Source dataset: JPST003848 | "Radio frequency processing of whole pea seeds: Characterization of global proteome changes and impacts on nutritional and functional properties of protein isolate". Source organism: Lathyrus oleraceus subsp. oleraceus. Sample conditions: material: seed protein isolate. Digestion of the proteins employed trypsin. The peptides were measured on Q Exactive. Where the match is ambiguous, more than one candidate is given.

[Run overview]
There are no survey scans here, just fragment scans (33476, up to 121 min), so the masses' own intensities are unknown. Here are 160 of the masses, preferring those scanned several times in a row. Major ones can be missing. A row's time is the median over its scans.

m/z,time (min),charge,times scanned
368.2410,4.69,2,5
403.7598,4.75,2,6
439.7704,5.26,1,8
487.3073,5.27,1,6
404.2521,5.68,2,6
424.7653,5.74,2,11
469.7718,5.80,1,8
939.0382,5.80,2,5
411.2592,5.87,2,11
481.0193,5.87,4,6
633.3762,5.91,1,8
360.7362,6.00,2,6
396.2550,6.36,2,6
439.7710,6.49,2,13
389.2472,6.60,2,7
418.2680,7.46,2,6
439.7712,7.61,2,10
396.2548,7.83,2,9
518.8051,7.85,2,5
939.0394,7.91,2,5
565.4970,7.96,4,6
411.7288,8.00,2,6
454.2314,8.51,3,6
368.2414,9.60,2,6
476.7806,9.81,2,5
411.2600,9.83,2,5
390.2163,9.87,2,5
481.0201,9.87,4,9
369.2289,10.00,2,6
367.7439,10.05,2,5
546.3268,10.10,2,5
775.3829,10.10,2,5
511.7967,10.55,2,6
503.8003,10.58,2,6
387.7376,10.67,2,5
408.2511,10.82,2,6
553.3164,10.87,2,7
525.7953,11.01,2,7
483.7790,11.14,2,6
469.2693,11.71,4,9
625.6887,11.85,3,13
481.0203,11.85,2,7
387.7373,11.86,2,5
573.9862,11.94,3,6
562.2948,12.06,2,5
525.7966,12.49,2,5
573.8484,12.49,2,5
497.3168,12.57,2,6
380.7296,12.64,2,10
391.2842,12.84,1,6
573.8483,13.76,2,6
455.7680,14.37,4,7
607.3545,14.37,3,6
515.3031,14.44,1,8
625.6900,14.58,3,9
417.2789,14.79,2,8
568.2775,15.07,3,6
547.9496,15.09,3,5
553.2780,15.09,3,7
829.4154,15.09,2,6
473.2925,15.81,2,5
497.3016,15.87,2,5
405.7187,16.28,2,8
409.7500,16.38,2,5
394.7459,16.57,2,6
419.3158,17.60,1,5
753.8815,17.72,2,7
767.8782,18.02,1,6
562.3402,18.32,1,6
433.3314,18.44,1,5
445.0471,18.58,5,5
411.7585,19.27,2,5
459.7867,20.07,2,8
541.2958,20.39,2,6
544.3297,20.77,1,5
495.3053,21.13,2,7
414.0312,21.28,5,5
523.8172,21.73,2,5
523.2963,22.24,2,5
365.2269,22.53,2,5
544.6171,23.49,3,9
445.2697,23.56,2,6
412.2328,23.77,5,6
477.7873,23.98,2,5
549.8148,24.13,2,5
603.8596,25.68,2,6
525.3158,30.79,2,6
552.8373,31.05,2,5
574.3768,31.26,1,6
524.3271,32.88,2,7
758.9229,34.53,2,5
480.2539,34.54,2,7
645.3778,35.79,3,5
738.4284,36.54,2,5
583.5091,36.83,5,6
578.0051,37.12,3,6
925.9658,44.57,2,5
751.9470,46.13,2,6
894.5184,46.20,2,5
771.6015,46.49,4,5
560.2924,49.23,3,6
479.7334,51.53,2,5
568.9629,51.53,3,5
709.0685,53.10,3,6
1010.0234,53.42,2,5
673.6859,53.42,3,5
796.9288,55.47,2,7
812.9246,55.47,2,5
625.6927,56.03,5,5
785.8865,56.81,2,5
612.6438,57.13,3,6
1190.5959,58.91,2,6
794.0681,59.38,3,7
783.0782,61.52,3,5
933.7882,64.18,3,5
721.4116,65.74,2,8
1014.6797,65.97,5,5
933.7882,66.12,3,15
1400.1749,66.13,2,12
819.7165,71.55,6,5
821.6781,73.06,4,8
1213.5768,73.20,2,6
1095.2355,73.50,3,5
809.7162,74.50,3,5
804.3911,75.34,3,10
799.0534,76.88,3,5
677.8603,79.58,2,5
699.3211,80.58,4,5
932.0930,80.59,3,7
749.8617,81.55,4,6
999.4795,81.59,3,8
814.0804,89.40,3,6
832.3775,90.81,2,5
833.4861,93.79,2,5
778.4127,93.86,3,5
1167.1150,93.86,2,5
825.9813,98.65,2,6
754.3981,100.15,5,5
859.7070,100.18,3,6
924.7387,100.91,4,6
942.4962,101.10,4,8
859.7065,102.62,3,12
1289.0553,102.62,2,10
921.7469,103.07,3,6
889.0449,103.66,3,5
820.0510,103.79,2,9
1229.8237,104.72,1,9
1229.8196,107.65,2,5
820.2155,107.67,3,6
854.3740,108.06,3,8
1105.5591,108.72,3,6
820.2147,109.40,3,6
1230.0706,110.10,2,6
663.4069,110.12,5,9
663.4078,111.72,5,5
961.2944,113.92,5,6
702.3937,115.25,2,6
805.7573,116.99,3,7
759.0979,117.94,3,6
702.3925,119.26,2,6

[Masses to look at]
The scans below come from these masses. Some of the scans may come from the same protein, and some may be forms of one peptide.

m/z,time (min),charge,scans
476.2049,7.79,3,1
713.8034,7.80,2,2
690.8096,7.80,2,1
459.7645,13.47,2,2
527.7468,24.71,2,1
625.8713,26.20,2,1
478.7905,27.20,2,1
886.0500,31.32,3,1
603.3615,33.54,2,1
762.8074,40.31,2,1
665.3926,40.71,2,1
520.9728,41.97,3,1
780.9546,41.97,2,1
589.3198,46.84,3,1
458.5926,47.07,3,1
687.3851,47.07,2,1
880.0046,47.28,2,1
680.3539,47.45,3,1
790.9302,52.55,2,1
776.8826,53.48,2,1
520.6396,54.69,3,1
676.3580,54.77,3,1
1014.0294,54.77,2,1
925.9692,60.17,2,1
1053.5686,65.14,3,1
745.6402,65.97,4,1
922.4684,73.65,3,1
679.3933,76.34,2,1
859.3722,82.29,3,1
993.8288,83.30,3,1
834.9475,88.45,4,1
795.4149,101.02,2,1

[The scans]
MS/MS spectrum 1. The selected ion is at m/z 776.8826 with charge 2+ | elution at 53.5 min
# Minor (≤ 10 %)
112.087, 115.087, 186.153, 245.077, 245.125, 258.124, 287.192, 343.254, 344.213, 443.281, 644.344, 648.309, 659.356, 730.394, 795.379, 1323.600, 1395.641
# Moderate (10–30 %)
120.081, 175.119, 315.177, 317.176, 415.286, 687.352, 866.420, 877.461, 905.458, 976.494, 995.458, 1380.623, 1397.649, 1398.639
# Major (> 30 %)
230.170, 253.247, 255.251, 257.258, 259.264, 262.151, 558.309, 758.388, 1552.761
Top candidate: [TMT6plex]-GGVDEAFAWESR
Chance of being right: 99%
Lower-ranked matches: none close
Source protein: Ribonuclease (KIW84_051821, A0A9D4WM19)
Fragment annotation: 175.119 = y1, 262.151 = y2, 648.309 = y5, 795.379 = y6, 866.420 = y7, 995.458 = y8, 287.192 = b1, 344.213 = b2, 443.281 = b3, 558.309 = b4, 687.352 = b5, 758.388 = b6, 905.458 = b7, 976.494 = b8, 245.125 = y2-NH3, 415.286 = a3, 659.356 = a5, 730.394 = a6, 877.461 = a7, 1552.761 = parent, 112.087 = imm. R-NH3, 120.081 = imm. F, 230.170 = cleaved tag

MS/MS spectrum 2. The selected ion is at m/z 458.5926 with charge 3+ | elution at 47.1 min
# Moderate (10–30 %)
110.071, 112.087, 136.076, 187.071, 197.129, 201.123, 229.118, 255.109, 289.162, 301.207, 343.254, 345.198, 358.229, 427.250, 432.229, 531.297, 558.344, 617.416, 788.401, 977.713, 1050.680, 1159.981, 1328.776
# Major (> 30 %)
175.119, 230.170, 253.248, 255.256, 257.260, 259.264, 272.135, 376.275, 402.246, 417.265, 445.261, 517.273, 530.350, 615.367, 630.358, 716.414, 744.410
Top candidate: [TMT6plex]-AGSLGEIDINR
Chance of being right: 99%
Lower-ranked matches: none close
Source protein: Enoyl reductase (ER) domain-containing protein (KIW84_071086, A0A9D4ZVF1)
Fragment annotation: 175.119 = y1, 289.162 = y2, 402.246 = y3, 517.273 = y4, 630.358 = y5, 301.207 = b1, 358.229 = b2, 445.261 = b3, 558.344 = b4, 615.367 = b5, 744.410 = b6, 272.135 = y2-NH3, 427.250 = b3-H2O, 417.265 = a3, 530.350 = a4, 716.414 = a6, 187.071 = internal GE, 201.123 = internal SL, 229.118 = internal ID, 112.087 = imm. R-NH3, 230.170 = cleaved tag

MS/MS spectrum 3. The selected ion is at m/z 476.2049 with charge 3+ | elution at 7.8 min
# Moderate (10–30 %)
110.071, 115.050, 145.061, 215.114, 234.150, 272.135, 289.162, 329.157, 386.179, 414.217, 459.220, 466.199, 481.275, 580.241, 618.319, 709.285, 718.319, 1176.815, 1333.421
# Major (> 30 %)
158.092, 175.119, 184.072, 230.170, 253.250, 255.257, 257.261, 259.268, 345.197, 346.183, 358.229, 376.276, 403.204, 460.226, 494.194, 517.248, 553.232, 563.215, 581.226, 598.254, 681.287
Top candidate: [+229.1629]-DC[+45.9877]SQGGSGGGGGGR
Chance of being right: 90%
Lower-ranked matches: none close
Source protein: Uncharacterized protein (KIW84_073946, A0A9D4VQJ5)
Fragment annotation: 175.119 = y1, 289.162 = y3, 346.183 = y4, 403.204 = y5, 460.226 = y6, 517.248 = y7, 718.319 = y10, 345.197 = b1, 494.194 = b2, 581.226 = b3, 709.285 = b4, 158.092 = y1-NH3, 215.114 = y2-NH3, 272.135 = y3-NH3, 329.157 = y4-NH3, 386.179 = y5-NH3, 563.215 = b3-H2O, 466.199 = a2, 553.232 = a3, 681.287 = a4, 115.050 = internal GG, 145.061 = internal GS, 230.170 = cleaved tag

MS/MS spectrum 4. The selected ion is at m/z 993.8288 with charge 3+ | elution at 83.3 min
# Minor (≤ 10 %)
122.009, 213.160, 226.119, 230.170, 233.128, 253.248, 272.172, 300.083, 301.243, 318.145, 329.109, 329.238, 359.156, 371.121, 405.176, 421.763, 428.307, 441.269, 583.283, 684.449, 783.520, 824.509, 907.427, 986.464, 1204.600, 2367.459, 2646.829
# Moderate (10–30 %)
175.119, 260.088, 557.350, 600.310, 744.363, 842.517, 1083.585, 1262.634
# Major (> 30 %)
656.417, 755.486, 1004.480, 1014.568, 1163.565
Top candidate: [+229.1629]-VVEVVSGDC[+45.9877]VIVADDSIPYGSPQAER
Chance of being right: 90%
Lower-ranked matches: none close
Source protein: Ribonuclease (KIW84_051821, A0A9D4WM19)
Fragment annotation: 175.119 = y1, 600.310 = y5, 744.363 = y7, 907.427 = y8, 1004.480 = y9, 1204.600 = y11, 329.238 = b1, 428.307 = b2, 557.350 = b3, 656.417 = b4, 755.486 = b5, 842.517 = b6, 1014.568 = b8, 1163.565 = b9, 1262.634 = b10, 583.283 = y5-NH3, 986.464 = y9-H2O, 824.509 = b6-H2O, 301.243 = a1, 213.160 = internal VI, 226.119 = internal PQ, 260.088 = internal SGD, 318.145 = internal PYG, 359.156 = internal VSGD, 405.176 = internal PYGS, 230.170 = cleaved tag

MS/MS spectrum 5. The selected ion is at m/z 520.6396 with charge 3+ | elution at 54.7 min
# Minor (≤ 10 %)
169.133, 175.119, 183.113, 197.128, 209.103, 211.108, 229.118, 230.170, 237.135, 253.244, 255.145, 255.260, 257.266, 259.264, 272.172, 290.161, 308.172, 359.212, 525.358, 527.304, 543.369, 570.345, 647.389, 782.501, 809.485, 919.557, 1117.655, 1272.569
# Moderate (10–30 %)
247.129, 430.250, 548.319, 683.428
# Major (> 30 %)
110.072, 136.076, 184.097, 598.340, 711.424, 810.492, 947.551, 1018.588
Top candidate: [TMT6plex]-M[Oxidation]DK[TMT6plex]IAEK[TMT6plex] and a sodium ion in place of a proton (+21.982 Da), position not fixed by the fragments
Chance of being right: 90%
Lower-ranked matches: none close
Source protein: Uncharacterized protein (KIW84_065297, A0A9D5ACA7)
Fragment annotation: 527.304 = y2, 598.340 = y3, 711.424 = y4, 255.145 = y2-H2O²⁺, 230.170 = cleaved tag

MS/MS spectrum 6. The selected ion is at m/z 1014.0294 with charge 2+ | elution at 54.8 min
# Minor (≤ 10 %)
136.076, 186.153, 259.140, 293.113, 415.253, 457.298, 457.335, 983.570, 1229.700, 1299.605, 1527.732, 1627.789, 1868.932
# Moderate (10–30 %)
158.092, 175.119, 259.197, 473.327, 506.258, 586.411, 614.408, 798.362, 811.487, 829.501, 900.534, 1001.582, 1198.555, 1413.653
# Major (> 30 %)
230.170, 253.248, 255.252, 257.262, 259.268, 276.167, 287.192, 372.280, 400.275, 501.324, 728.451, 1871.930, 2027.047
Top candidate: [TMT6plex]-GITINTATVEYETETR
Chance of being right: 99%
Lower-ranked matches: none close
Source protein: Elongation factor Tu, chloroplastic (tufA, O24310)
Fragment annotation: 175.119 = y1, 276.167 = y2, 506.258 = y4, 798.362 = y6, 1198.555 = y10, 1299.605 = y11, 1413.653 = y12, 1627.789 = y14, 287.192 = b1, 400.275 = b2, 501.324 = b3, 614.408 = b4, 728.451 = b5, 829.501 = b6, 900.534 = b7, 1001.582 = b8, 1229.700 = b10, 158.092 = y1-NH3, 259.140 = y2-NH3, 811.487 = b6-H2O, 983.570 = b8-H2O, 259.197 = a1, 372.280 = a2, 473.327 = a3, 586.411 = a4, 2027.047 = parent, 293.113 = internal EY, 136.076 = imm. Y, 230.170 = cleaved tag

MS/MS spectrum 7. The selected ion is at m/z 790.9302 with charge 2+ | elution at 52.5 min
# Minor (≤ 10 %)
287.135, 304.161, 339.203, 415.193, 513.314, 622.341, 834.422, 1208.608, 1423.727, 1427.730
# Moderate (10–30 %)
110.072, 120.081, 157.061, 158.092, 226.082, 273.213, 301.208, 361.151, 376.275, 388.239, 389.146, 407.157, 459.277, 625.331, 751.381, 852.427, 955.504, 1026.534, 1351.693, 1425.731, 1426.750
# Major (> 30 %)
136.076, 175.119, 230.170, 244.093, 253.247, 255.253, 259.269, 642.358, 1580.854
Top candidate: [TMT6plex]-ASAYETLNEVVR
Chance of being right: 99%
Lower-ranked matches: none close
Source protein: a variant or close relative of Importin subunit beta-1 (KIW84_070679, A0A9D4ZUS0)
Fragment annotation: 175.119 = y1, 301.208 = b1, 388.239 = b2, 459.277 = b3, 622.341 = b4, 751.381 = b5, 852.427 = b6, 1208.608 = b9, 158.092 = y1-NH3, 834.422 = b6-H2O, 273.213 = a1, 1580.854 = parent, 136.076 = imm. Y, 230.170 = cleaved tag

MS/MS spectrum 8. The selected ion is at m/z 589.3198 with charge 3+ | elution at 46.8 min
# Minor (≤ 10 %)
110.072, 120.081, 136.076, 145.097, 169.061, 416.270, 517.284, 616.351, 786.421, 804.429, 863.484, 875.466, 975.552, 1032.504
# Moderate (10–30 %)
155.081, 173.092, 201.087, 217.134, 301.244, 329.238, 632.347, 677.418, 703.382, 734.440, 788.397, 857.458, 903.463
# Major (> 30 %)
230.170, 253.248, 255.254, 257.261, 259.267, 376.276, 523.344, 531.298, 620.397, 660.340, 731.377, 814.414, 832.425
Top candidate: [TMT6plex]-VSDEATAEGGPFK[TMT6plex]
Chance of being right: 99%
Lower-ranked matches: none close
Source protein: RanBD1 domain-containing protein (KIW84_077119, A0A9D4W018)
Fragment annotation: 376.276 = y1, 523.344 = y2, 620.397 = y3, 677.418 = y4, 734.440 = y5, 863.484 = y6, 329.238 = b1, 416.270 = b2, 531.298 = b3, 660.340 = b4, 731.377 = b5, 832.425 = b6, 903.463 = b7, 1032.504 = b8, 814.414 = b6-H2O, 301.244 = a1, 632.347 = a4, 703.382 = a5, 804.429 = a6, 875.466 = a7, 145.097 = internal AT-CO, 155.081 = internal GP, 173.092 = internal AT, 201.087 = internal EA, 120.081 = imm. F, 230.170 = cleaved tag

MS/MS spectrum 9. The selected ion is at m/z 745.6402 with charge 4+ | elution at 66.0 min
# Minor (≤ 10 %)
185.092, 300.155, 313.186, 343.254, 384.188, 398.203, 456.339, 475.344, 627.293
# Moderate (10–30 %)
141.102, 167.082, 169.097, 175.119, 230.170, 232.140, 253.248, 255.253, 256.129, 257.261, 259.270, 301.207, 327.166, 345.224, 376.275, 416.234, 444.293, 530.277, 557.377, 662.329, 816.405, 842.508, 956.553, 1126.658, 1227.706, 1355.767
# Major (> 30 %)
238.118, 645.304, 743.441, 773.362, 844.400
Top candidate: [TMT6plex]-ADNDQAPSAAAPASQQTGLNVGELVIGR
Chance of being right: 99%
Lower-ranked matches: none close
Source protein: Ribonuclease (KIW84_051821, A0A9D4WM19)
Fragment annotation: 175.119 = y1, 232.140 = y2, 345.224 = y3, 444.293 = y4, 557.377 = y5, 743.441 = y7, 842.508 = y8, 956.553 = y9, 1126.658 = y11, 1227.706 = y12, 1355.767 = y13, 301.207 = b1, 416.234 = b2, 530.277 = b3, 645.304 = b4, 773.362 = b5, 844.400 = b6, 627.293 = b4-H2O, 816.405 = a6, 141.102 = internal AP-CO, 167.082 = internal PS-H2O, 169.097 = internal AP, 185.092 = internal PS, 238.118 = internal APS-H2O, 256.129 = internal APS, 300.155 = internal GEL, 327.166 = internal APSA, 384.188 = internal QAPS, 398.203 = internal PSAAA, 230.170 = cleaved tag

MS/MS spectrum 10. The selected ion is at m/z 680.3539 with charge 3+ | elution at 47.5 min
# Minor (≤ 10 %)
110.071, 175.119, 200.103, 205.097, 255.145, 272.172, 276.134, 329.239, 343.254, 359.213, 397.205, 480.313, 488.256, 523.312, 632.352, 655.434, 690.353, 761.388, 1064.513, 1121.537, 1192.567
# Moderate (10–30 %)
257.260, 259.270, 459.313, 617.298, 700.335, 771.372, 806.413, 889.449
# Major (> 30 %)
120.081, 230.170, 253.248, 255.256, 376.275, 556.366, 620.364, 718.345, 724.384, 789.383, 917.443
Top candidate: [TMT6plex]-EEETAQFGAQVPM[Oxidation]K[TMT6plex]
Chance of being right: 99%
Lower-ranked matches: none close
Source protein: Glucose and ribitol dehydrogenase (KIW84_064039, A0A9D5A5M3)
Fragment annotation: 376.275 = y1, 523.312 = y2, 620.364 = y3, 359.213 = b1, 488.256 = b2, 617.298 = b3, 718.345 = b4, 789.383 = b5, 917.443 = b6, 1064.513 = b7, 1121.537 = b8, 1192.567 = b9, 459.313 = y2-CH4SO, 556.366 = y3-CH4SO, 655.434 = y4-CH4SO, 700.335 = b4-H2O, 771.372 = b5-H2O, 690.353 = a4, 761.388 = a5, 889.449 = a6, 200.103 = internal AQ, 205.097 = internal FG, 276.134 = internal QF, 120.081 = imm. F, 230.170 = cleaved tag

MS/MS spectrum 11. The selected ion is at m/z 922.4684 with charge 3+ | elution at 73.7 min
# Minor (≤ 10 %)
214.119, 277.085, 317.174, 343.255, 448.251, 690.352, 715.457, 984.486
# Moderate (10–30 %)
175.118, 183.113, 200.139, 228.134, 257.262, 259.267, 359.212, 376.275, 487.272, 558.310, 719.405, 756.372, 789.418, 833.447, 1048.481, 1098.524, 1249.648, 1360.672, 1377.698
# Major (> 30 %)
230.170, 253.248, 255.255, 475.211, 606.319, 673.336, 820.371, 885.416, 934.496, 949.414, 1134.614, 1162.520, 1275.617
Top candidate: [TMT6plex]-EQADM[Oxidation]EVNLLQDSLTNIGTATTR
Chance of being right: 99%
Lower-ranked matches: none close
Source protein: Prefoldin subunit 5 (KIW84_066300, A0A9D4WFD6)
Fragment annotation: 175.118 = y1, 448.251 = y4, 606.319 = y6, 719.405 = y7, 833.447 = y8, 934.496 = y9, 1134.614 = y11, 1249.648 = y12, 1377.698 = y13, 359.212 = b1, 487.272 = b2, 558.310 = b3, 673.336 = b4, 820.371 = b5, 949.414 = b6, 1048.481 = b7, 1162.520 = b8, 1275.617 = b9, 1360.672 = y13-NH3, 756.372 = b5-CH4SO, 885.416 = b6-CH4SO, 984.486 = b7-CH4SO, 1098.524 = b8-CH4SO, 200.139 = internal NL-CO, 214.119 = internal VN, 228.134 = internal NL, 277.085 = internal M[Oxidation]E, 230.170 = cleaved tag

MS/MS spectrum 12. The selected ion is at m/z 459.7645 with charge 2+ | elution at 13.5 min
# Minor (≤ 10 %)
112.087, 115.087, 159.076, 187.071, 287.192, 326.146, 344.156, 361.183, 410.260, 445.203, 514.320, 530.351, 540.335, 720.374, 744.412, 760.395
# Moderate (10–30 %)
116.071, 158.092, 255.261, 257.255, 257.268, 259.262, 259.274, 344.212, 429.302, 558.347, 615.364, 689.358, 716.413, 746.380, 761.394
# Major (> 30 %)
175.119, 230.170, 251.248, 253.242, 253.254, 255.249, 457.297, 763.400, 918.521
Top candidate: [TMT6plex]-GGLTGER
Chance of being right: 99%
Lower-ranked matches: none close
Source protein: ATP synthase subunit alpha, mitochondrial (ATPA, P05493)
Fragment annotation: 175.119 = y1, 361.183 = y3, 287.192 = b1, 344.212 = b2, 457.297 = b3, 558.347 = b4, 615.364 = b5, 744.412 = b6, 158.092 = y1-NH3, 344.156 = y3-NH3, 445.203 = y4-NH3, 540.335 = b4-H2O, 429.302 = a3, 530.351 = a4, 716.413 = a6, 918.521 = parent, 112.087 = imm. R-NH3, 230.170 = cleaved tag

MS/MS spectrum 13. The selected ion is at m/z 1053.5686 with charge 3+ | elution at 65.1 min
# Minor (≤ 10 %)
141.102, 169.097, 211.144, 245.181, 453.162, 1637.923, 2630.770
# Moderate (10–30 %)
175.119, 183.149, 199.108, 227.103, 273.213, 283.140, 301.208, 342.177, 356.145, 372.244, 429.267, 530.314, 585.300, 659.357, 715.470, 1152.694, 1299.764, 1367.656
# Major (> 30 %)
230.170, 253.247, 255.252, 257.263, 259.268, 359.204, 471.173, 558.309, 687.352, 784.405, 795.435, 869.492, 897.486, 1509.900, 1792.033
Top candidate: [TMT6plex]-AAGEEPLPEEDPANPIFK[TMT6plex]PLPEPSR
Chance of being right: 99%
Lower-ranked matches: none close
Source protein: Eukaryotic translation initiation factor 3 subunit H (KIW84_035680, A0A9D4Y4D3)
Fragment annotation: 175.119 = y1, 359.204 = y3, 585.300 = y5, 795.435 = y7, 1152.694 = y8, 1299.764 = y9, 1509.900 = y11, 1792.033 = y14, 301.208 = b1, 372.244 = b2, 429.267 = b3, 558.309 = b4, 687.352 = b5, 784.405 = b6, 897.486 = b7, 1367.656 = b11, 342.177 = y3-NH3, 273.213 = a1, 530.314 = a4, 659.357 = a5, 869.492 = a7, 141.102 = internal PA-CO, 169.097 = internal PA, 183.149 = internal PL-CO, 199.108 = internal EP-CO, 211.144 = internal PL, 227.103 = internal EP, 283.140 = internal PAN, 356.145 = internal EEP, 471.173 = internal PEED, 715.470 = internal PIFK[TMT6plex], 230.170 = cleaved tag

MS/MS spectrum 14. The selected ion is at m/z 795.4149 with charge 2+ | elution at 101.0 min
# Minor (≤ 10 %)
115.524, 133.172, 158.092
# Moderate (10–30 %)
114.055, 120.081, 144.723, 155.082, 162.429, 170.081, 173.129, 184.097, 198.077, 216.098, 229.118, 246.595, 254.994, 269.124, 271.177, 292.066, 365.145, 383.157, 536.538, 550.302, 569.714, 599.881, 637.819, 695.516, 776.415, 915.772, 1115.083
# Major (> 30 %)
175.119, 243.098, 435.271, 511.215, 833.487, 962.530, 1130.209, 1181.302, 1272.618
Top candidate: [Acetyl]-AEANTVEGILDFLR
Chance of being right: 99%
Lower-ranked matches: none close
Source protein: Protein kinase domain-containing protein (KIW84_013469, A0A9D5BKN5)
Fragment annotation: 175.119 = y1, 435.271 = y3, 550.302 = y4, 833.487 = y7, 962.530 = y8, 114.055 = b1, 243.098 = b2, 158.092 = y1-NH3, 271.177 = y2-NH3, 511.215 = b5-H2O, 216.098 = internal NT, 229.118 = internal VE, 120.081 = imm. F

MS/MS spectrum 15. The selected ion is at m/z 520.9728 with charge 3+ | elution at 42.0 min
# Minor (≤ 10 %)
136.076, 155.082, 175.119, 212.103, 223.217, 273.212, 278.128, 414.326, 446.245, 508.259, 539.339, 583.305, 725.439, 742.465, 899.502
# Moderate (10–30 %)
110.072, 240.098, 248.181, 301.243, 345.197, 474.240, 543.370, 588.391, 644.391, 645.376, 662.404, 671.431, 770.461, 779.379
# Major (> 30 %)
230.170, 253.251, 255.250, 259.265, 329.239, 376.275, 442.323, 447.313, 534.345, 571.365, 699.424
Top candidate: [TMT6plex]-VLEQAEQSAK[TMT6plex]
Chance of being right: 99%
Lower-ranked matches: none close
Source protein: Ribonuclease (KIW84_051821, A0A9D4WM19)
Fragment annotation: 376.275 = y1, 447.313 = y2, 534.345 = y3, 662.404 = y4, 329.239 = b1, 442.323 = b2, 571.365 = b3, 699.424 = b4, 770.461 = b5, 899.502 = b6, 644.391 = y4-H2O, 645.376 = y4-NH3, 301.243 = a1, 414.326 = a2, 543.370 = a3, 671.431 = a4, 742.465 = a5, 230.170 = cleaved tag

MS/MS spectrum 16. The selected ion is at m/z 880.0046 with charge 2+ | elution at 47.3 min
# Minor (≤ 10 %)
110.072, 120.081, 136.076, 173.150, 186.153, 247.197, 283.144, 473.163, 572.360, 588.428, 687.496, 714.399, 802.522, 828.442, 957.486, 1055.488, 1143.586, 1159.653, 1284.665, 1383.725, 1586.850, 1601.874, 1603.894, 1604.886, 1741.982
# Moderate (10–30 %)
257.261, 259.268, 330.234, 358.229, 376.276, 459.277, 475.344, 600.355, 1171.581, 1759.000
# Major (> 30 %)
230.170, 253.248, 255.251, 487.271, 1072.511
Top candidate: [TMT6plex]-EAAVNDENVVLK[TMT6plex]
Chance of being right: 25%
Lower-ranked matches: [TMT6plex]-EAAVNDEVNLVK[TMT6plex], 10%; [TMT6plex]-EAAVNDEVNVLK[TMT6plex], 10%; anything else, 55%
The peaks leave doubt about the order of one residue pair.
Fragment annotation (top candidate): 376.276 = y1, 588.428 = y3, 687.496 = y4, 1159.653 = y8, 600.355 = b4, 714.399 = b5, 1072.511 = b8, 1171.581 = b9, 1383.725 = b11, 1055.488 = b8-NH3, 572.360 = a4, 1143.586 = a9, 1759.000 = parent, 473.163 = internal NDEN, 230.170 = cleaved tag

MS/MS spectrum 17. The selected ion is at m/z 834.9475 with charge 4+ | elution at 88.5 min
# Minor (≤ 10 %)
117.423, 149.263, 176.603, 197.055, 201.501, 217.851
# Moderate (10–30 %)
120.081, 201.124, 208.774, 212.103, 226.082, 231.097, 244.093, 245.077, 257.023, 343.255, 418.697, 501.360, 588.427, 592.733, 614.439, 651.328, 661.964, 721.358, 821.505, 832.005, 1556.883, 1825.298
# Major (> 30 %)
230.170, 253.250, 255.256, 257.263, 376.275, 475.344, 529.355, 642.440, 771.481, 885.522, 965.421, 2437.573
Top candidate: [TMT6plex]-ISVIENIGATEDQFDTIDLSDNEIVK[TMT6plex]
Chance of being right: 90%
Lower-ranked matches: none close
Source protein: U2A'/phosphoprotein 32 family A C-terminal domain-containing protein (KIW84_011342, A0A9D5BEG5)
Fragment annotation: 376.275 = y1, 475.344 = y2, 588.427 = y3, 343.255 = b1, 529.355 = b3, 642.440 = b4, 771.481 = b5, 885.522 = b6, 501.360 = a3, 614.439 = a4, 201.124 = internal LS, 226.082 = internal EN-H2O, 231.097 = internal TE, 244.093 = internal EN, 245.077 = internal ED, 120.081 = imm. F, 230.170 = cleaved tag

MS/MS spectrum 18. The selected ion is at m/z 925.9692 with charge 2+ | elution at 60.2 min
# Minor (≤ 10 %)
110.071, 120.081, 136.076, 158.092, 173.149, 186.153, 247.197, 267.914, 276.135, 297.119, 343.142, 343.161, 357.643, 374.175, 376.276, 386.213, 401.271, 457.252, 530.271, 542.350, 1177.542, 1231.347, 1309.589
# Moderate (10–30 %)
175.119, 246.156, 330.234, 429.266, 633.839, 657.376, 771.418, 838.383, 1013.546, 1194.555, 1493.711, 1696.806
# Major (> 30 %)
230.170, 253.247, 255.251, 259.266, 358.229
Top candidate: [TMT6plex]-QALDNLEMFQGEAR
Chance of being right: 99%
Lower-ranked matches: none close
Source protein: Ribonuclease (KIW84_051821, A0A9D4WM19)
Fragment annotation: 175.119 = y1, 246.156 = y2, 838.383 = y7, 1194.555 = y10, 1309.589 = y11, 1493.711 = y13, 358.229 = b1, 429.266 = b2, 542.350 = b3, 657.376 = b4, 771.418 = b5, 1013.546 = b7, 158.092 = y1-NH3, 330.234 = a1, 401.271 = a2, 276.135 = internal FQ, 343.161 = internal LDN, 374.175 = internal LEM, 120.081 = imm. F, 230.170 = cleaved tag

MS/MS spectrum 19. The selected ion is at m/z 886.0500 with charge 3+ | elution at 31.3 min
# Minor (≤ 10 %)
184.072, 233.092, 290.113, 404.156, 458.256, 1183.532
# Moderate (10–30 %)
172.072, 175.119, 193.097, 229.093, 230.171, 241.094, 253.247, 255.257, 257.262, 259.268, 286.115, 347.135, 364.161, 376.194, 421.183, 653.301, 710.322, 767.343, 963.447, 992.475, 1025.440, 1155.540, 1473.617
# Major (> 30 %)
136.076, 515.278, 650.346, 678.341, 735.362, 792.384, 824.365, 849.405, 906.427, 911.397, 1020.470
Top candidate: [TMT6plex]-GGGGGYGGGGGGYGGGGGYNSGGGGGYGGSR
Chance of being right: 99%
Lower-ranked matches: none close
Source protein: Uncharacterized protein (KIW84_073946, A0A9D4VQJ5)
Fragment annotation: 175.119 = y1, 376.194 = y4, 653.301 = y7, 710.322 = y8, 767.343 = y9, 824.365 = y10, 911.397 = y11, 1025.440 = y12, 1473.617 = y18, 458.256 = b4, 515.278 = b5, 678.341 = b6, 735.362 = b7, 792.384 = b8, 849.405 = b9, 906.427 = b10, 963.447 = b11, 1020.470 = b12, 1183.532 = b13, 650.346 = a6, 992.475 = a12, 1155.540 = a13, 172.072 = internal GGG, 229.093 = internal GGGG, 136.076 = imm. Y, 230.171 = cleaved tag

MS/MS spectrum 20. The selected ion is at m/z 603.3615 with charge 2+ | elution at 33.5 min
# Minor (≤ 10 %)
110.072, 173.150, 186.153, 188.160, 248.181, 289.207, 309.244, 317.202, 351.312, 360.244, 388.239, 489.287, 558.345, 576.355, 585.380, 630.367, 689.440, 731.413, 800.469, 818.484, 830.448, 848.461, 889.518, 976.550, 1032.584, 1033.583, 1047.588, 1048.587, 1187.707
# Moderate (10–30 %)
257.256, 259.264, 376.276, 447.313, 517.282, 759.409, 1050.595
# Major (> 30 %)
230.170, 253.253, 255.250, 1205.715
Top candidate: [TMT6plex]-SAELEAK[TMT6plex]
Chance of being right: 99%
Lower-ranked matches: none close
Source protein: Ribonuclease (KIW84_051821, A0A9D4WM19)
Fragment annotation: 376.276 = y1, 447.313 = y2, 576.355 = y3, 689.440 = y4, 818.484 = y5, 889.518 = y6, 317.202 = b1, 388.239 = b2, 517.282 = b3, 630.367 = b4, 759.409 = b5, 830.448 = b6, 558.345 = y3-H2O, 800.469 = y5-H2O, 289.207 = a1, 360.244 = a2, 489.287 = a3, 731.413 = a5, 1205.715 = parent, 230.170 = cleaved tag

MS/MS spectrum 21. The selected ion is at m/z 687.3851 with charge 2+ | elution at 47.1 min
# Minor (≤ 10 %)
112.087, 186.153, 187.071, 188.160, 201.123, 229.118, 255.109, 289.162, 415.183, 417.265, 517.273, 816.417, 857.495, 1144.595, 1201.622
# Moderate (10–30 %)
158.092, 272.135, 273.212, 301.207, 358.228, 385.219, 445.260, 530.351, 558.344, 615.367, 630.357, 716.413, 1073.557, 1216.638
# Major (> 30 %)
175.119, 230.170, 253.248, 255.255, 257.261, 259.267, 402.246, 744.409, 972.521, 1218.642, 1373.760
Same neutral mass as scan 2, in a different charge state and at about the same time. Shared peaks include that scan's b4, b5, b6, y1, y2, y3, y4 and y5.
Top candidate: [TMT6plex]-AGSLGEIDINR
Chance of being right: 99%
Lower-ranked matches: none close
Source protein: Enoyl reductase (ER) domain-containing protein (KIW84_071086, A0A9D4ZVF1)
Fragment annotation: 175.119 = y1, 289.162 = y2, 402.246 = y3, 517.273 = y4, 630.357 = y5, 816.417 = y7, 1073.557 = y10, 301.207 = b1, 358.228 = b2, 445.260 = b3, 558.344 = b4, 615.367 = b5, 744.409 = b6, 857.495 = b7, 972.521 = b8, 158.092 = y1-NH3, 272.135 = y2-NH3, 385.219 = y3-NH3, 273.212 = a1, 417.265 = a3, 530.351 = a4, 716.413 = a6, 1373.760 = parent, 187.071 = internal GE, 201.123 = internal SL, 229.118 = internal ID, 415.183 = internal GEID, 112.087 = imm. R-NH3, 230.170 = cleaved tag

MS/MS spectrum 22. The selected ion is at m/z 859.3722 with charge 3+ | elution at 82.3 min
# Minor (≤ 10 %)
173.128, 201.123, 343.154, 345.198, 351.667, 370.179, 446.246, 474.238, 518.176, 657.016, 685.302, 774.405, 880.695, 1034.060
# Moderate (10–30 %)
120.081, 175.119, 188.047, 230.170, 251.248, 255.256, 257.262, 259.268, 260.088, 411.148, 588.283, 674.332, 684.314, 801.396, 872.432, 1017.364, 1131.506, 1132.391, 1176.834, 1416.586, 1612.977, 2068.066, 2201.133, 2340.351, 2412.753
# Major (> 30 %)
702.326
Top candidate: [+229.1629]-DENNVASGDSILDC[+45.9877]ASIADSC[+45.9877]R
Chance of being right: 90%
Lower-ranked matches: none close
Source protein: Catalyzes methyl transfer from S-methylmethionine (SMM) to adenosyl-L-homocysteine (AdoMet) (KIW84_065574, A0A9D4WH87)
Fragment annotation: 175.119 = y1, 411.148 = y3, 1017.364 = y9, 1132.391 = y10, 345.198 = b1, 474.238 = b2, 588.283 = b3, 702.326 = b4, 801.396 = b5, 872.432 = b6, 1131.506 = b9, 684.314 = b4-H2O, 685.302 = b4-NH3, 446.246 = a2, 674.332 = a4, 173.128 = internal SI-CO, 201.123 = internal SI, 260.088 = internal SGD, 230.170 = cleaved tag

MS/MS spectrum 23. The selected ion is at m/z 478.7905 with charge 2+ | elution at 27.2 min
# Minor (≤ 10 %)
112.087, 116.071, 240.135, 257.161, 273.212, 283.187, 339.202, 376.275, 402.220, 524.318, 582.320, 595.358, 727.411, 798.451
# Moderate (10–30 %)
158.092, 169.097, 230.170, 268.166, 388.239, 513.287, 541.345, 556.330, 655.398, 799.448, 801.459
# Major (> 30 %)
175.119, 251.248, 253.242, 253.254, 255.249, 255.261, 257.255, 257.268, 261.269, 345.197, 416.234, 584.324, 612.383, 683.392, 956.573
Top candidate: [TMT6plex]-DAPAVVR
Chance of being right: 99%
Lower-ranked matches: none close
Source protein: Cytochrome c oxidase subunit 5b-2 (coxVb, Q0KKQ3)
Fragment annotation: 175.119 = y1, 541.345 = y5, 612.383 = y6, 345.197 = b1, 416.234 = b2, 513.287 = b3, 584.324 = b4, 683.392 = b5, 158.092 = y1-NH3, 257.161 = y2-NH3, 524.318 = y5-NH3, 595.358 = y6-NH3, 388.239 = a2, 556.330 = a4, 655.398 = a5, 956.573 = parent, 169.097 = internal AP, 240.135 = internal APA, 268.166 = internal PAV, 339.202 = internal APAV, 112.087 = imm. R-NH3, 230.170 = cleaved tag

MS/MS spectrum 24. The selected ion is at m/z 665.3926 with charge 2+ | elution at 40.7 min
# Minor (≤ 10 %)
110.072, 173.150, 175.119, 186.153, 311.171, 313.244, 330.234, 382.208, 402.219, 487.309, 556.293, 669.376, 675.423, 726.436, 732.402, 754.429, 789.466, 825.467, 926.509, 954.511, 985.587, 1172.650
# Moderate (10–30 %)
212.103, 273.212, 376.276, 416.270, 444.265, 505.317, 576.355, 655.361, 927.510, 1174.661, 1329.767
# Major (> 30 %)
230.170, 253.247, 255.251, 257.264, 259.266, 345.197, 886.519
Top candidate: [TMT6plex]-DVPNVAEK[TMT6plex]
Chance of being right: 99%
Lower-ranked matches: none close
Source protein: Importin subunit beta-1 (KIW84_070679, A0A9D4ZUS0)
Fragment annotation: 376.276 = y1, 505.317 = y2, 576.355 = y3, 675.423 = y4, 789.466 = y5, 886.519 = y6, 985.587 = y7, 345.197 = b1, 444.265 = b2, 655.361 = b4, 754.429 = b5, 825.467 = b6, 954.511 = b7, 487.309 = y2-H2O, 416.270 = a2, 726.436 = a5, 926.509 = a7, 311.171 = internal VPN, 382.208 = internal PNVA, 230.170 = cleaved tag

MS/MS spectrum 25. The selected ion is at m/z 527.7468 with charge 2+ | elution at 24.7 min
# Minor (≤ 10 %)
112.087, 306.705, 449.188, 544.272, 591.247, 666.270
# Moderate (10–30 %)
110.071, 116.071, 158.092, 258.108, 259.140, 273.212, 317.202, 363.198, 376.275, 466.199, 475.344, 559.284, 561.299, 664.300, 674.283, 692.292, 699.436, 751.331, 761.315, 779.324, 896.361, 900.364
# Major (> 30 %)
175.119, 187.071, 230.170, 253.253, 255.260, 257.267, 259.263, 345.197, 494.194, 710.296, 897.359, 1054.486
Top candidate: [+229.1629]-DC[+45.9877]PTSTR
Chance of being right: 90%
Lower-ranked matches: none close
Source protein: Uncharacterized protein (KIW84_073946, A0A9D4VQJ5)
Fragment annotation: 175.119 = y1, 363.198 = y3, 561.299 = y5, 710.296 = y6, 345.197 = b1, 494.194 = b2, 591.247 = b3, 692.292 = b4, 779.324 = b5, 158.092 = y1-NH3, 259.140 = y2-NH3, 544.272 = y5-NH3, 674.283 = b4-H2O, 761.315 = b5-H2O, 317.202 = a1, 466.199 = a2, 664.300 = a4, 751.331 = a5, 1054.486 = parent, 112.087 = imm. R-NH3, 230.170 = cleaved tag

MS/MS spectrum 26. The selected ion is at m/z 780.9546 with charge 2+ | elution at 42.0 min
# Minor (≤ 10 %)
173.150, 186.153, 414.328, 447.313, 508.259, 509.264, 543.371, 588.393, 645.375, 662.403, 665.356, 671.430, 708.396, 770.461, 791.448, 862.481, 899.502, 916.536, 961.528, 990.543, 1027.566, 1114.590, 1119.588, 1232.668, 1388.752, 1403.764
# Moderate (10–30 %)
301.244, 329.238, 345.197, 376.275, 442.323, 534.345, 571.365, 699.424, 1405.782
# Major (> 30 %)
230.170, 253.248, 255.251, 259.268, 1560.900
Same neutral mass as scan 15, at another charge and at about the same time. The peaks in common include that scan's b3, b4, b5, b6, y1, y2, y3 and y4.
Top candidate: [TMT6plex]-VLEQAEQSAK[TMT6plex]
Chance of being right: 99%
Lower-ranked matches: none close
Source protein: Ribonuclease (KIW84_051821, A0A9D4WM19)
Fragment annotation: 376.275 = y1, 447.313 = y2, 534.345 = y3, 662.403 = y4, 791.448 = y5, 862.481 = y6, 990.543 = y7, 1119.588 = y8, 1232.668 = y9, 329.238 = b1, 442.323 = b2, 571.365 = b3, 699.424 = b4, 770.461 = b5, 899.502 = b6, 1027.566 = b7, 1114.590 = b8, 645.375 = y4-NH3, 301.244 = a1, 414.328 = a2, 543.371 = a3, 671.430 = a4, 1560.900 = parent, 230.170 = cleaved tag

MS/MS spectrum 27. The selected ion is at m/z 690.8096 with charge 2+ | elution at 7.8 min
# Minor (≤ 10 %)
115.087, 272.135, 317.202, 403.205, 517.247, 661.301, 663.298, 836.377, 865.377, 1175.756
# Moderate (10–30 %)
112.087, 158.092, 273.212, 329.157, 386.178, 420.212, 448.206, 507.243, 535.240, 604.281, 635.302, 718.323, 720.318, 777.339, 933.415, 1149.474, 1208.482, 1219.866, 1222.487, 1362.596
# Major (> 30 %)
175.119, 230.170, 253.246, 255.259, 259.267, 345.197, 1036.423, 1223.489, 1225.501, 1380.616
Against scan 3, this peptide measures about 45.99 Da lighter. Recurring here: that scan's b1, y1, y5, y7 and y10. Moved by the same mass: scan 3's b2 to 448.206, b3 to 535.240, b4 to 663.298.
Top candidate: [+229.1629]-DCSQGGSGGGGGGR
Chance of being right: 90%
Lower-ranked matches: none close
Source protein: Uncharacterized protein (KIW84_073946, A0A9D4VQJ5)
Fragment annotation: 175.119 = y1, 403.205 = y5, 517.247 = y7, 604.281 = y8, 661.301 = y9, 718.323 = y10, 933.415 = y12, 1036.423 = y13, 345.197 = b1, 448.206 = b2, 535.240 = b3, 663.298 = b4, 720.318 = b5, 777.339 = b6, 1149.474 = b12, 158.092 = y1-NH3, 272.135 = y3-NH3, 329.157 = y4-NH3, 386.178 = y5-NH3, 317.202 = a1, 420.212 = a2, 507.243 = a3, 635.302 = a4, 1380.616 = parent, 112.087 = imm. R-NH3, 230.170 = cleaved tag

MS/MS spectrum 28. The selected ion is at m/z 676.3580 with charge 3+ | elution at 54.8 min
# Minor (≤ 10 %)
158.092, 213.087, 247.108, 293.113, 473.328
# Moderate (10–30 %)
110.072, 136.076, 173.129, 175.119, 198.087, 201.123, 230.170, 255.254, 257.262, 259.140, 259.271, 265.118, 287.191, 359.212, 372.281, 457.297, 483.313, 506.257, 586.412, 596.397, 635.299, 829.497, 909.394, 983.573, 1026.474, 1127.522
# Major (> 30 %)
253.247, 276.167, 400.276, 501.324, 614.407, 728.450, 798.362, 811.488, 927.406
Same neutral mass as scan 6, at another charge and at about the same time. The peaks in common include scan 6's b3, b4, b5, b6, y1, y2, y4 and y6.
Top candidate: [TMT6plex]-GITINTATVEYETETR
Chance of being right: 99%
Lower-ranked matches: none close
Source protein: Elongation factor Tu, chloroplastic (tufA, O24310)
Fragment annotation: 175.119 = y1, 276.167 = y2, 506.257 = y4, 635.299 = y5, 798.362 = y6, 927.406 = y7, 1026.474 = y8, 1127.522 = y9, 287.191 = b1, 400.276 = b2, 501.324 = b3, 614.407 = b4, 728.450 = b5, 829.497 = b6, 158.092 = y1-NH3, 259.140 = y2-NH3, 909.394 = y7-H2O, 483.313 = b3-H2O, 596.397 = b4-H2O, 811.488 = b6-H2O, 983.573 = b8-H2O, 372.281 = a2, 473.328 = a3, 586.412 = a4, 173.129 = internal TV-CO, 201.123 = internal TV, 265.118 = internal EY-CO, 293.113 = internal EY, 136.076 = imm. Y, 230.170 = cleaved tag

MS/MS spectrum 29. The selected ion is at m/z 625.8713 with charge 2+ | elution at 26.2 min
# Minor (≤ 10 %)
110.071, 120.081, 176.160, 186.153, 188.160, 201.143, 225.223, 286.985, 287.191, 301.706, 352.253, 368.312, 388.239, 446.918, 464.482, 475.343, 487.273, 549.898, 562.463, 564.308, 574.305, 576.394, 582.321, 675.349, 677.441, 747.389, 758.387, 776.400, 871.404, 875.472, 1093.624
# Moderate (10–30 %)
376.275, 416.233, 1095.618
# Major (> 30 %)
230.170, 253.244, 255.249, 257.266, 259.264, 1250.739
Top candidate: [TMT6plex]-GEASTTVK[TMT6plex]
Chance of being right: 99%
Lower-ranked matches: none close
Source protein: RanBD1 domain-containing protein (KIW84_077119, A0A9D4W018)
Fragment annotation: 376.275 = y1, 475.343 = y2, 576.394 = y3, 677.441 = y4, 287.191 = b1, 416.233 = b2, 487.273 = b3, 574.305 = b4, 675.349 = b5, 776.400 = b6, 875.472 = b7, 758.387 = b6-H2O, 388.239 = a2, 1250.739 = parent, 230.170 = cleaved tag

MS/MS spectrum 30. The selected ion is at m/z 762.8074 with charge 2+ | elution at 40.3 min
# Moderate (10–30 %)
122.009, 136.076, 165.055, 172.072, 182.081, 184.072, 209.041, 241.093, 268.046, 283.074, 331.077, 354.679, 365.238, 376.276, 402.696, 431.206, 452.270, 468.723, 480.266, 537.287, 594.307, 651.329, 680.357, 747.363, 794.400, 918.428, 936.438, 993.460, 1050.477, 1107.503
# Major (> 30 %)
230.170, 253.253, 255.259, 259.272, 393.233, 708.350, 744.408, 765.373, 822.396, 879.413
Top candidate: [+229.1629]-YSGGGGGGGGGGGSC[+45.9877]Y
Chance of being right: 90%
Lower-ranked matches: none close
Source protein: Uncharacterized protein (KIW84_073946, A0A9D4VQJ5)
Fragment annotation: 182.081 = y1, 331.077 = y2, 393.233 = b1, 480.266 = b2, 537.287 = b3, 594.307 = b4, 651.329 = b5, 708.350 = b6, 765.373 = b7, 822.396 = b8, 879.413 = b9, 936.438 = b10, 993.460 = b11, 1050.477 = b12, 1107.503 = b13, 747.363 = b7-H2O, 918.428 = b10-H2O, 365.238 = a1, 452.270 = a2, 680.357 = a6, 794.400 = a8, 172.072 = internal GGG, 136.076 = imm. Y, 230.170 = cleaved tag

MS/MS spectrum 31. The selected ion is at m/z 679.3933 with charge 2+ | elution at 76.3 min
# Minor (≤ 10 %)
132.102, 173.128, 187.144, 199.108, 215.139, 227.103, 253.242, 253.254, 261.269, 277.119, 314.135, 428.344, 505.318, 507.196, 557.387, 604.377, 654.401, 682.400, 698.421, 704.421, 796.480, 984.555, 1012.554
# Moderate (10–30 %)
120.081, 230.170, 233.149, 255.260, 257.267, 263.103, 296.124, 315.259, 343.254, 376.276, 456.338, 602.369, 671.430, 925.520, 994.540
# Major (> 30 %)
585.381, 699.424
Top candidate: [TMT6plex]-IIENPESLTL
Chance of being right: 99%
Lower-ranked matches: none close
Source protein: Dihydrolipoamide acetyltransferase component of pyruvate dehydrogenase complex (KIW84_066128, A0A9D4WGX6)
Fragment annotation: 132.102 = y1, 233.149 = y2, 343.254 = b1, 456.338 = b2, 585.381 = b3, 699.424 = b4, 796.480 = b5, 925.520 = b6, 1012.554 = b7, 215.139 = y2-H2O, 682.400 = b4-NH3, 994.540 = b7-H2O, 315.259 = a1, 428.344 = a2, 557.387 = a3, 671.430 = a4, 984.555 = a7, 199.108 = internal PE-CO, 227.103 = internal PE, 296.124 = internal PES-H2O, 314.135 = internal PES, 230.170 = cleaved tag

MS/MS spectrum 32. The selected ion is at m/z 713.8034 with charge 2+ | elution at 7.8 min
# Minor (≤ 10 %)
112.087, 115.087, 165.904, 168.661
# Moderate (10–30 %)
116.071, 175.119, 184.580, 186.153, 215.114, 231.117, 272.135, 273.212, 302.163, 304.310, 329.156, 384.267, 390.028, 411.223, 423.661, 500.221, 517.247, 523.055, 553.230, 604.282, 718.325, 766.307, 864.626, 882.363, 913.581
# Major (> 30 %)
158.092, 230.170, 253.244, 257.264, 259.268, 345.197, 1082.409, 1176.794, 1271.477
The same neutral mass as scan 3, at another charge and at about the same time. The peaks in common include that scan's b1, y1, y7 and y10.
Top candidate: [+229.1629]-DC[+45.9877]SQGGSGGGGGGR
Chance of being right: 90%
Lower-ranked matches: none close
Source protein: Uncharacterized protein (KIW84_073946, A0A9D4VQJ5)
Fragment annotation: 175.119 = y1, 517.247 = y7, 604.282 = y8, 718.325 = y10, 1082.409 = y13, 345.197 = b1, 766.307 = b5, 158.092 = y1-NH3, 215.114 = y2-NH3, 272.135 = y3-NH3, 329.156 = y4-NH3, 500.221 = y7-NH3, 553.230 = a3, 112.087 = imm. R-NH3, 230.170 = cleaved tag

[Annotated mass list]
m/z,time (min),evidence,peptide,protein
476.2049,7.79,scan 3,[+229.1629]-DC[+45.9877]SQGGSGGGGGGR,Uncharacterized protein (A0A9D4VQJ5)
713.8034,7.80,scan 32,[+229.1629]-DC[+45.9877]SQGGSGGGGGGR,Uncharacterized protein (A0A9D4VQJ5)
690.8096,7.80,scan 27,[+229.1629]-DCSQGGSGGGGGGR,Uncharacterized protein (A0A9D4VQJ5)
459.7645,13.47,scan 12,[TMT6plex]-GGLTGER,ATPA
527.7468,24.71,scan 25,[+229.1629]-DC[+45.9877]PTSTR,Uncharacterized protein (A0A9D4VQJ5)
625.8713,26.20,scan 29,[TMT6plex]-GEASTTVK[TMT6plex],RanBD1 domain-containing protein (A0A9D4W018)
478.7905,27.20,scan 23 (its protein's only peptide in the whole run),[TMT6plex]-DAPAVVR,coxVb (rests on one peptide)
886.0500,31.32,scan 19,[TMT6plex]-GGGGGYGGGGGGYGGGGGYNSGGGGGYGGSR,Uncharacterized protein (A0A9D4VQJ5)
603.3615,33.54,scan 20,[TMT6plex]-SAELEAK[TMT6plex],Ribonuclease (A0A9D4WM19)
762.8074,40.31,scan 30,[+229.1629]-YSGGGGGGGGGGGSC[+45.9877]Y,Uncharacterized protein (A0A9D4VQJ5)
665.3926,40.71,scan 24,[TMT6plex]-DVPNVAEK[TMT6plex],Importin subunit beta-1 (A0A9D4ZUS0)
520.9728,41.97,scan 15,[TMT6plex]-VLEQAEQSAK[TMT6plex],Ribonuclease (A0A9D4WM19)
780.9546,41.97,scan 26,[TMT6plex]-VLEQAEQSAK[TMT6plex],Ribonuclease (A0A9D4WM19)
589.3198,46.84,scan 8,[TMT6plex]-VSDEATAEGGPFK[TMT6plex],RanBD1 domain-containing protein (A0A9D4W018)
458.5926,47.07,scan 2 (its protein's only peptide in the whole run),[TMT6plex]-AGSLGEIDINR,Enoyl reductase (ER) domain-containing protein (A0A9D4ZVF1) (rests on one peptide)
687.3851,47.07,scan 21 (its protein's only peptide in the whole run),[TMT6plex]-AGSLGEIDINR,Enoyl reductase (ER) domain-containing protein (A0A9D4ZVF1) (rests on one peptide)
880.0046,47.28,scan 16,[TMT6plex]-EAAVNDENVVLK[TMT6plex] (only a guess),-
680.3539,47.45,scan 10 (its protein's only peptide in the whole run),[TMT6plex]-EEETAQFGAQVPM[Oxidation]K[TMT6plex],Glucose and ribitol dehydrogenase (A0A9D5A5M3) (rests on one peptide)
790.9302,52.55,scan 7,[TMT6plex]-ASAYETLNEVVR,a variant or close relative of Importin subunit beta-1 (A0A9D4ZUS0)
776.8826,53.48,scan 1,[TMT6plex]-GGVDEAFAWESR,Ribonuclease (A0A9D4WM19)
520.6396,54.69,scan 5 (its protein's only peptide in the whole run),"[TMT6plex]-M[Oxidation]DK[TMT6plex]IAEK[TMT6plex], carrying a sodium ion in place of a proton (+21.982 Da) at an undetermined site",Uncharacterized protein (A0A9D5ACA7) (rests on one peptide)
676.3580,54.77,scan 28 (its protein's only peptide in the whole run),[TMT6plex]-GITINTATVEYETETR,tufA (rests on one peptide)
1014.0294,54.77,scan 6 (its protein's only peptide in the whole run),[TMT6plex]-GITINTATVEYETETR,tufA (rests on one peptide)
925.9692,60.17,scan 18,[TMT6plex]-QALDNLEMFQGEAR,Ribonuclease (A0A9D4WM19)
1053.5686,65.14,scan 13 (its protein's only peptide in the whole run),[TMT6plex]-AAGEEPLPEEDPANPIFK[TMT6plex]PLPEPSR,Eukaryotic translation initiation factor 3 subunit H (A0A9D4Y4D3) (rests on one peptide)
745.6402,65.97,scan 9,[TMT6plex]-ADNDQAPSAAAPASQQTGLNVGELVIGR,Ribonuclease (A0A9D4WM19)
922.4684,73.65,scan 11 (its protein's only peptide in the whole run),[TMT6plex]-EQADM[Oxidation]EVNLLQDSLTNIGTATTR,Prefoldin subunit 5 (A0A9D4WFD6) (rests on one peptide)
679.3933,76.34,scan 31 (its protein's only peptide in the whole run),[TMT6plex]-IIENPESLTL,Dihydrolipoamide acetyltransferase component of pyruvate dehydrogenase complex (A0A9D4WGX6) (rests on one peptide)
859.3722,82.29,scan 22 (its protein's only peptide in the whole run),[+229.1629]-DENNVASGDSILDC[+45.9877]ASIADSC[+45.9877]R,Catalyzes methyl transfer from S-methylmethionine (SMM) to adenosyl-L-homocysteine (AdoMet) (A0A9D4WH87) (rests on one peptide)
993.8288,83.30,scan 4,[+229.1629]-VVEVVSGDC[+45.9877]VIVADDSIPYGSPQAER,Ribonuclease (A0A9D4WM19)
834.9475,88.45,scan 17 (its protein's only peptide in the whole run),[TMT6plex]-ISVIENIGATEDQFDTIDLSDNEIVK[TMT6plex],U2A'/phosphoprotein 32 family A C-terminal domain-containing protein (A0A9D5BEG5) (rests on one peptide)
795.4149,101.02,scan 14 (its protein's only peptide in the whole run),[Acetyl]-AEANTVEGILDFLR,Protein kinase domain-containing protein (A0A9D5BKN5) (rests on one peptide)

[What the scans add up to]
- Scans 1, 4, 9, 15, 18, 20 and 26: 6 peptides of Ribonuclease (KIW84_051821, A0A9D4WM19). These scans cover residues 58-69, 351-357, 386-411, 492-519, 696-705 and 946-959 of its 989 residues.
- Scans 3, 19, 25, 27, 30 and 32: 4 peptides of Uncharacterized protein (KIW84_073946, A0A9D4VQJ5). These scans cover residues 82-112, 161-190 and 201-207 of its 207 residues.
- Scans 7 and 24: 2 peptides of Importin subunit beta-1 (KIW84_070679, A0A9D4ZUS0) or of its close relatives.
- Scans 8 and 29: 2 peptides of RanBD1 domain-containing protein (KIW84_077119, A0A9D4W018). These scans cover residues 203-215 and 413-420 of its 431 residues.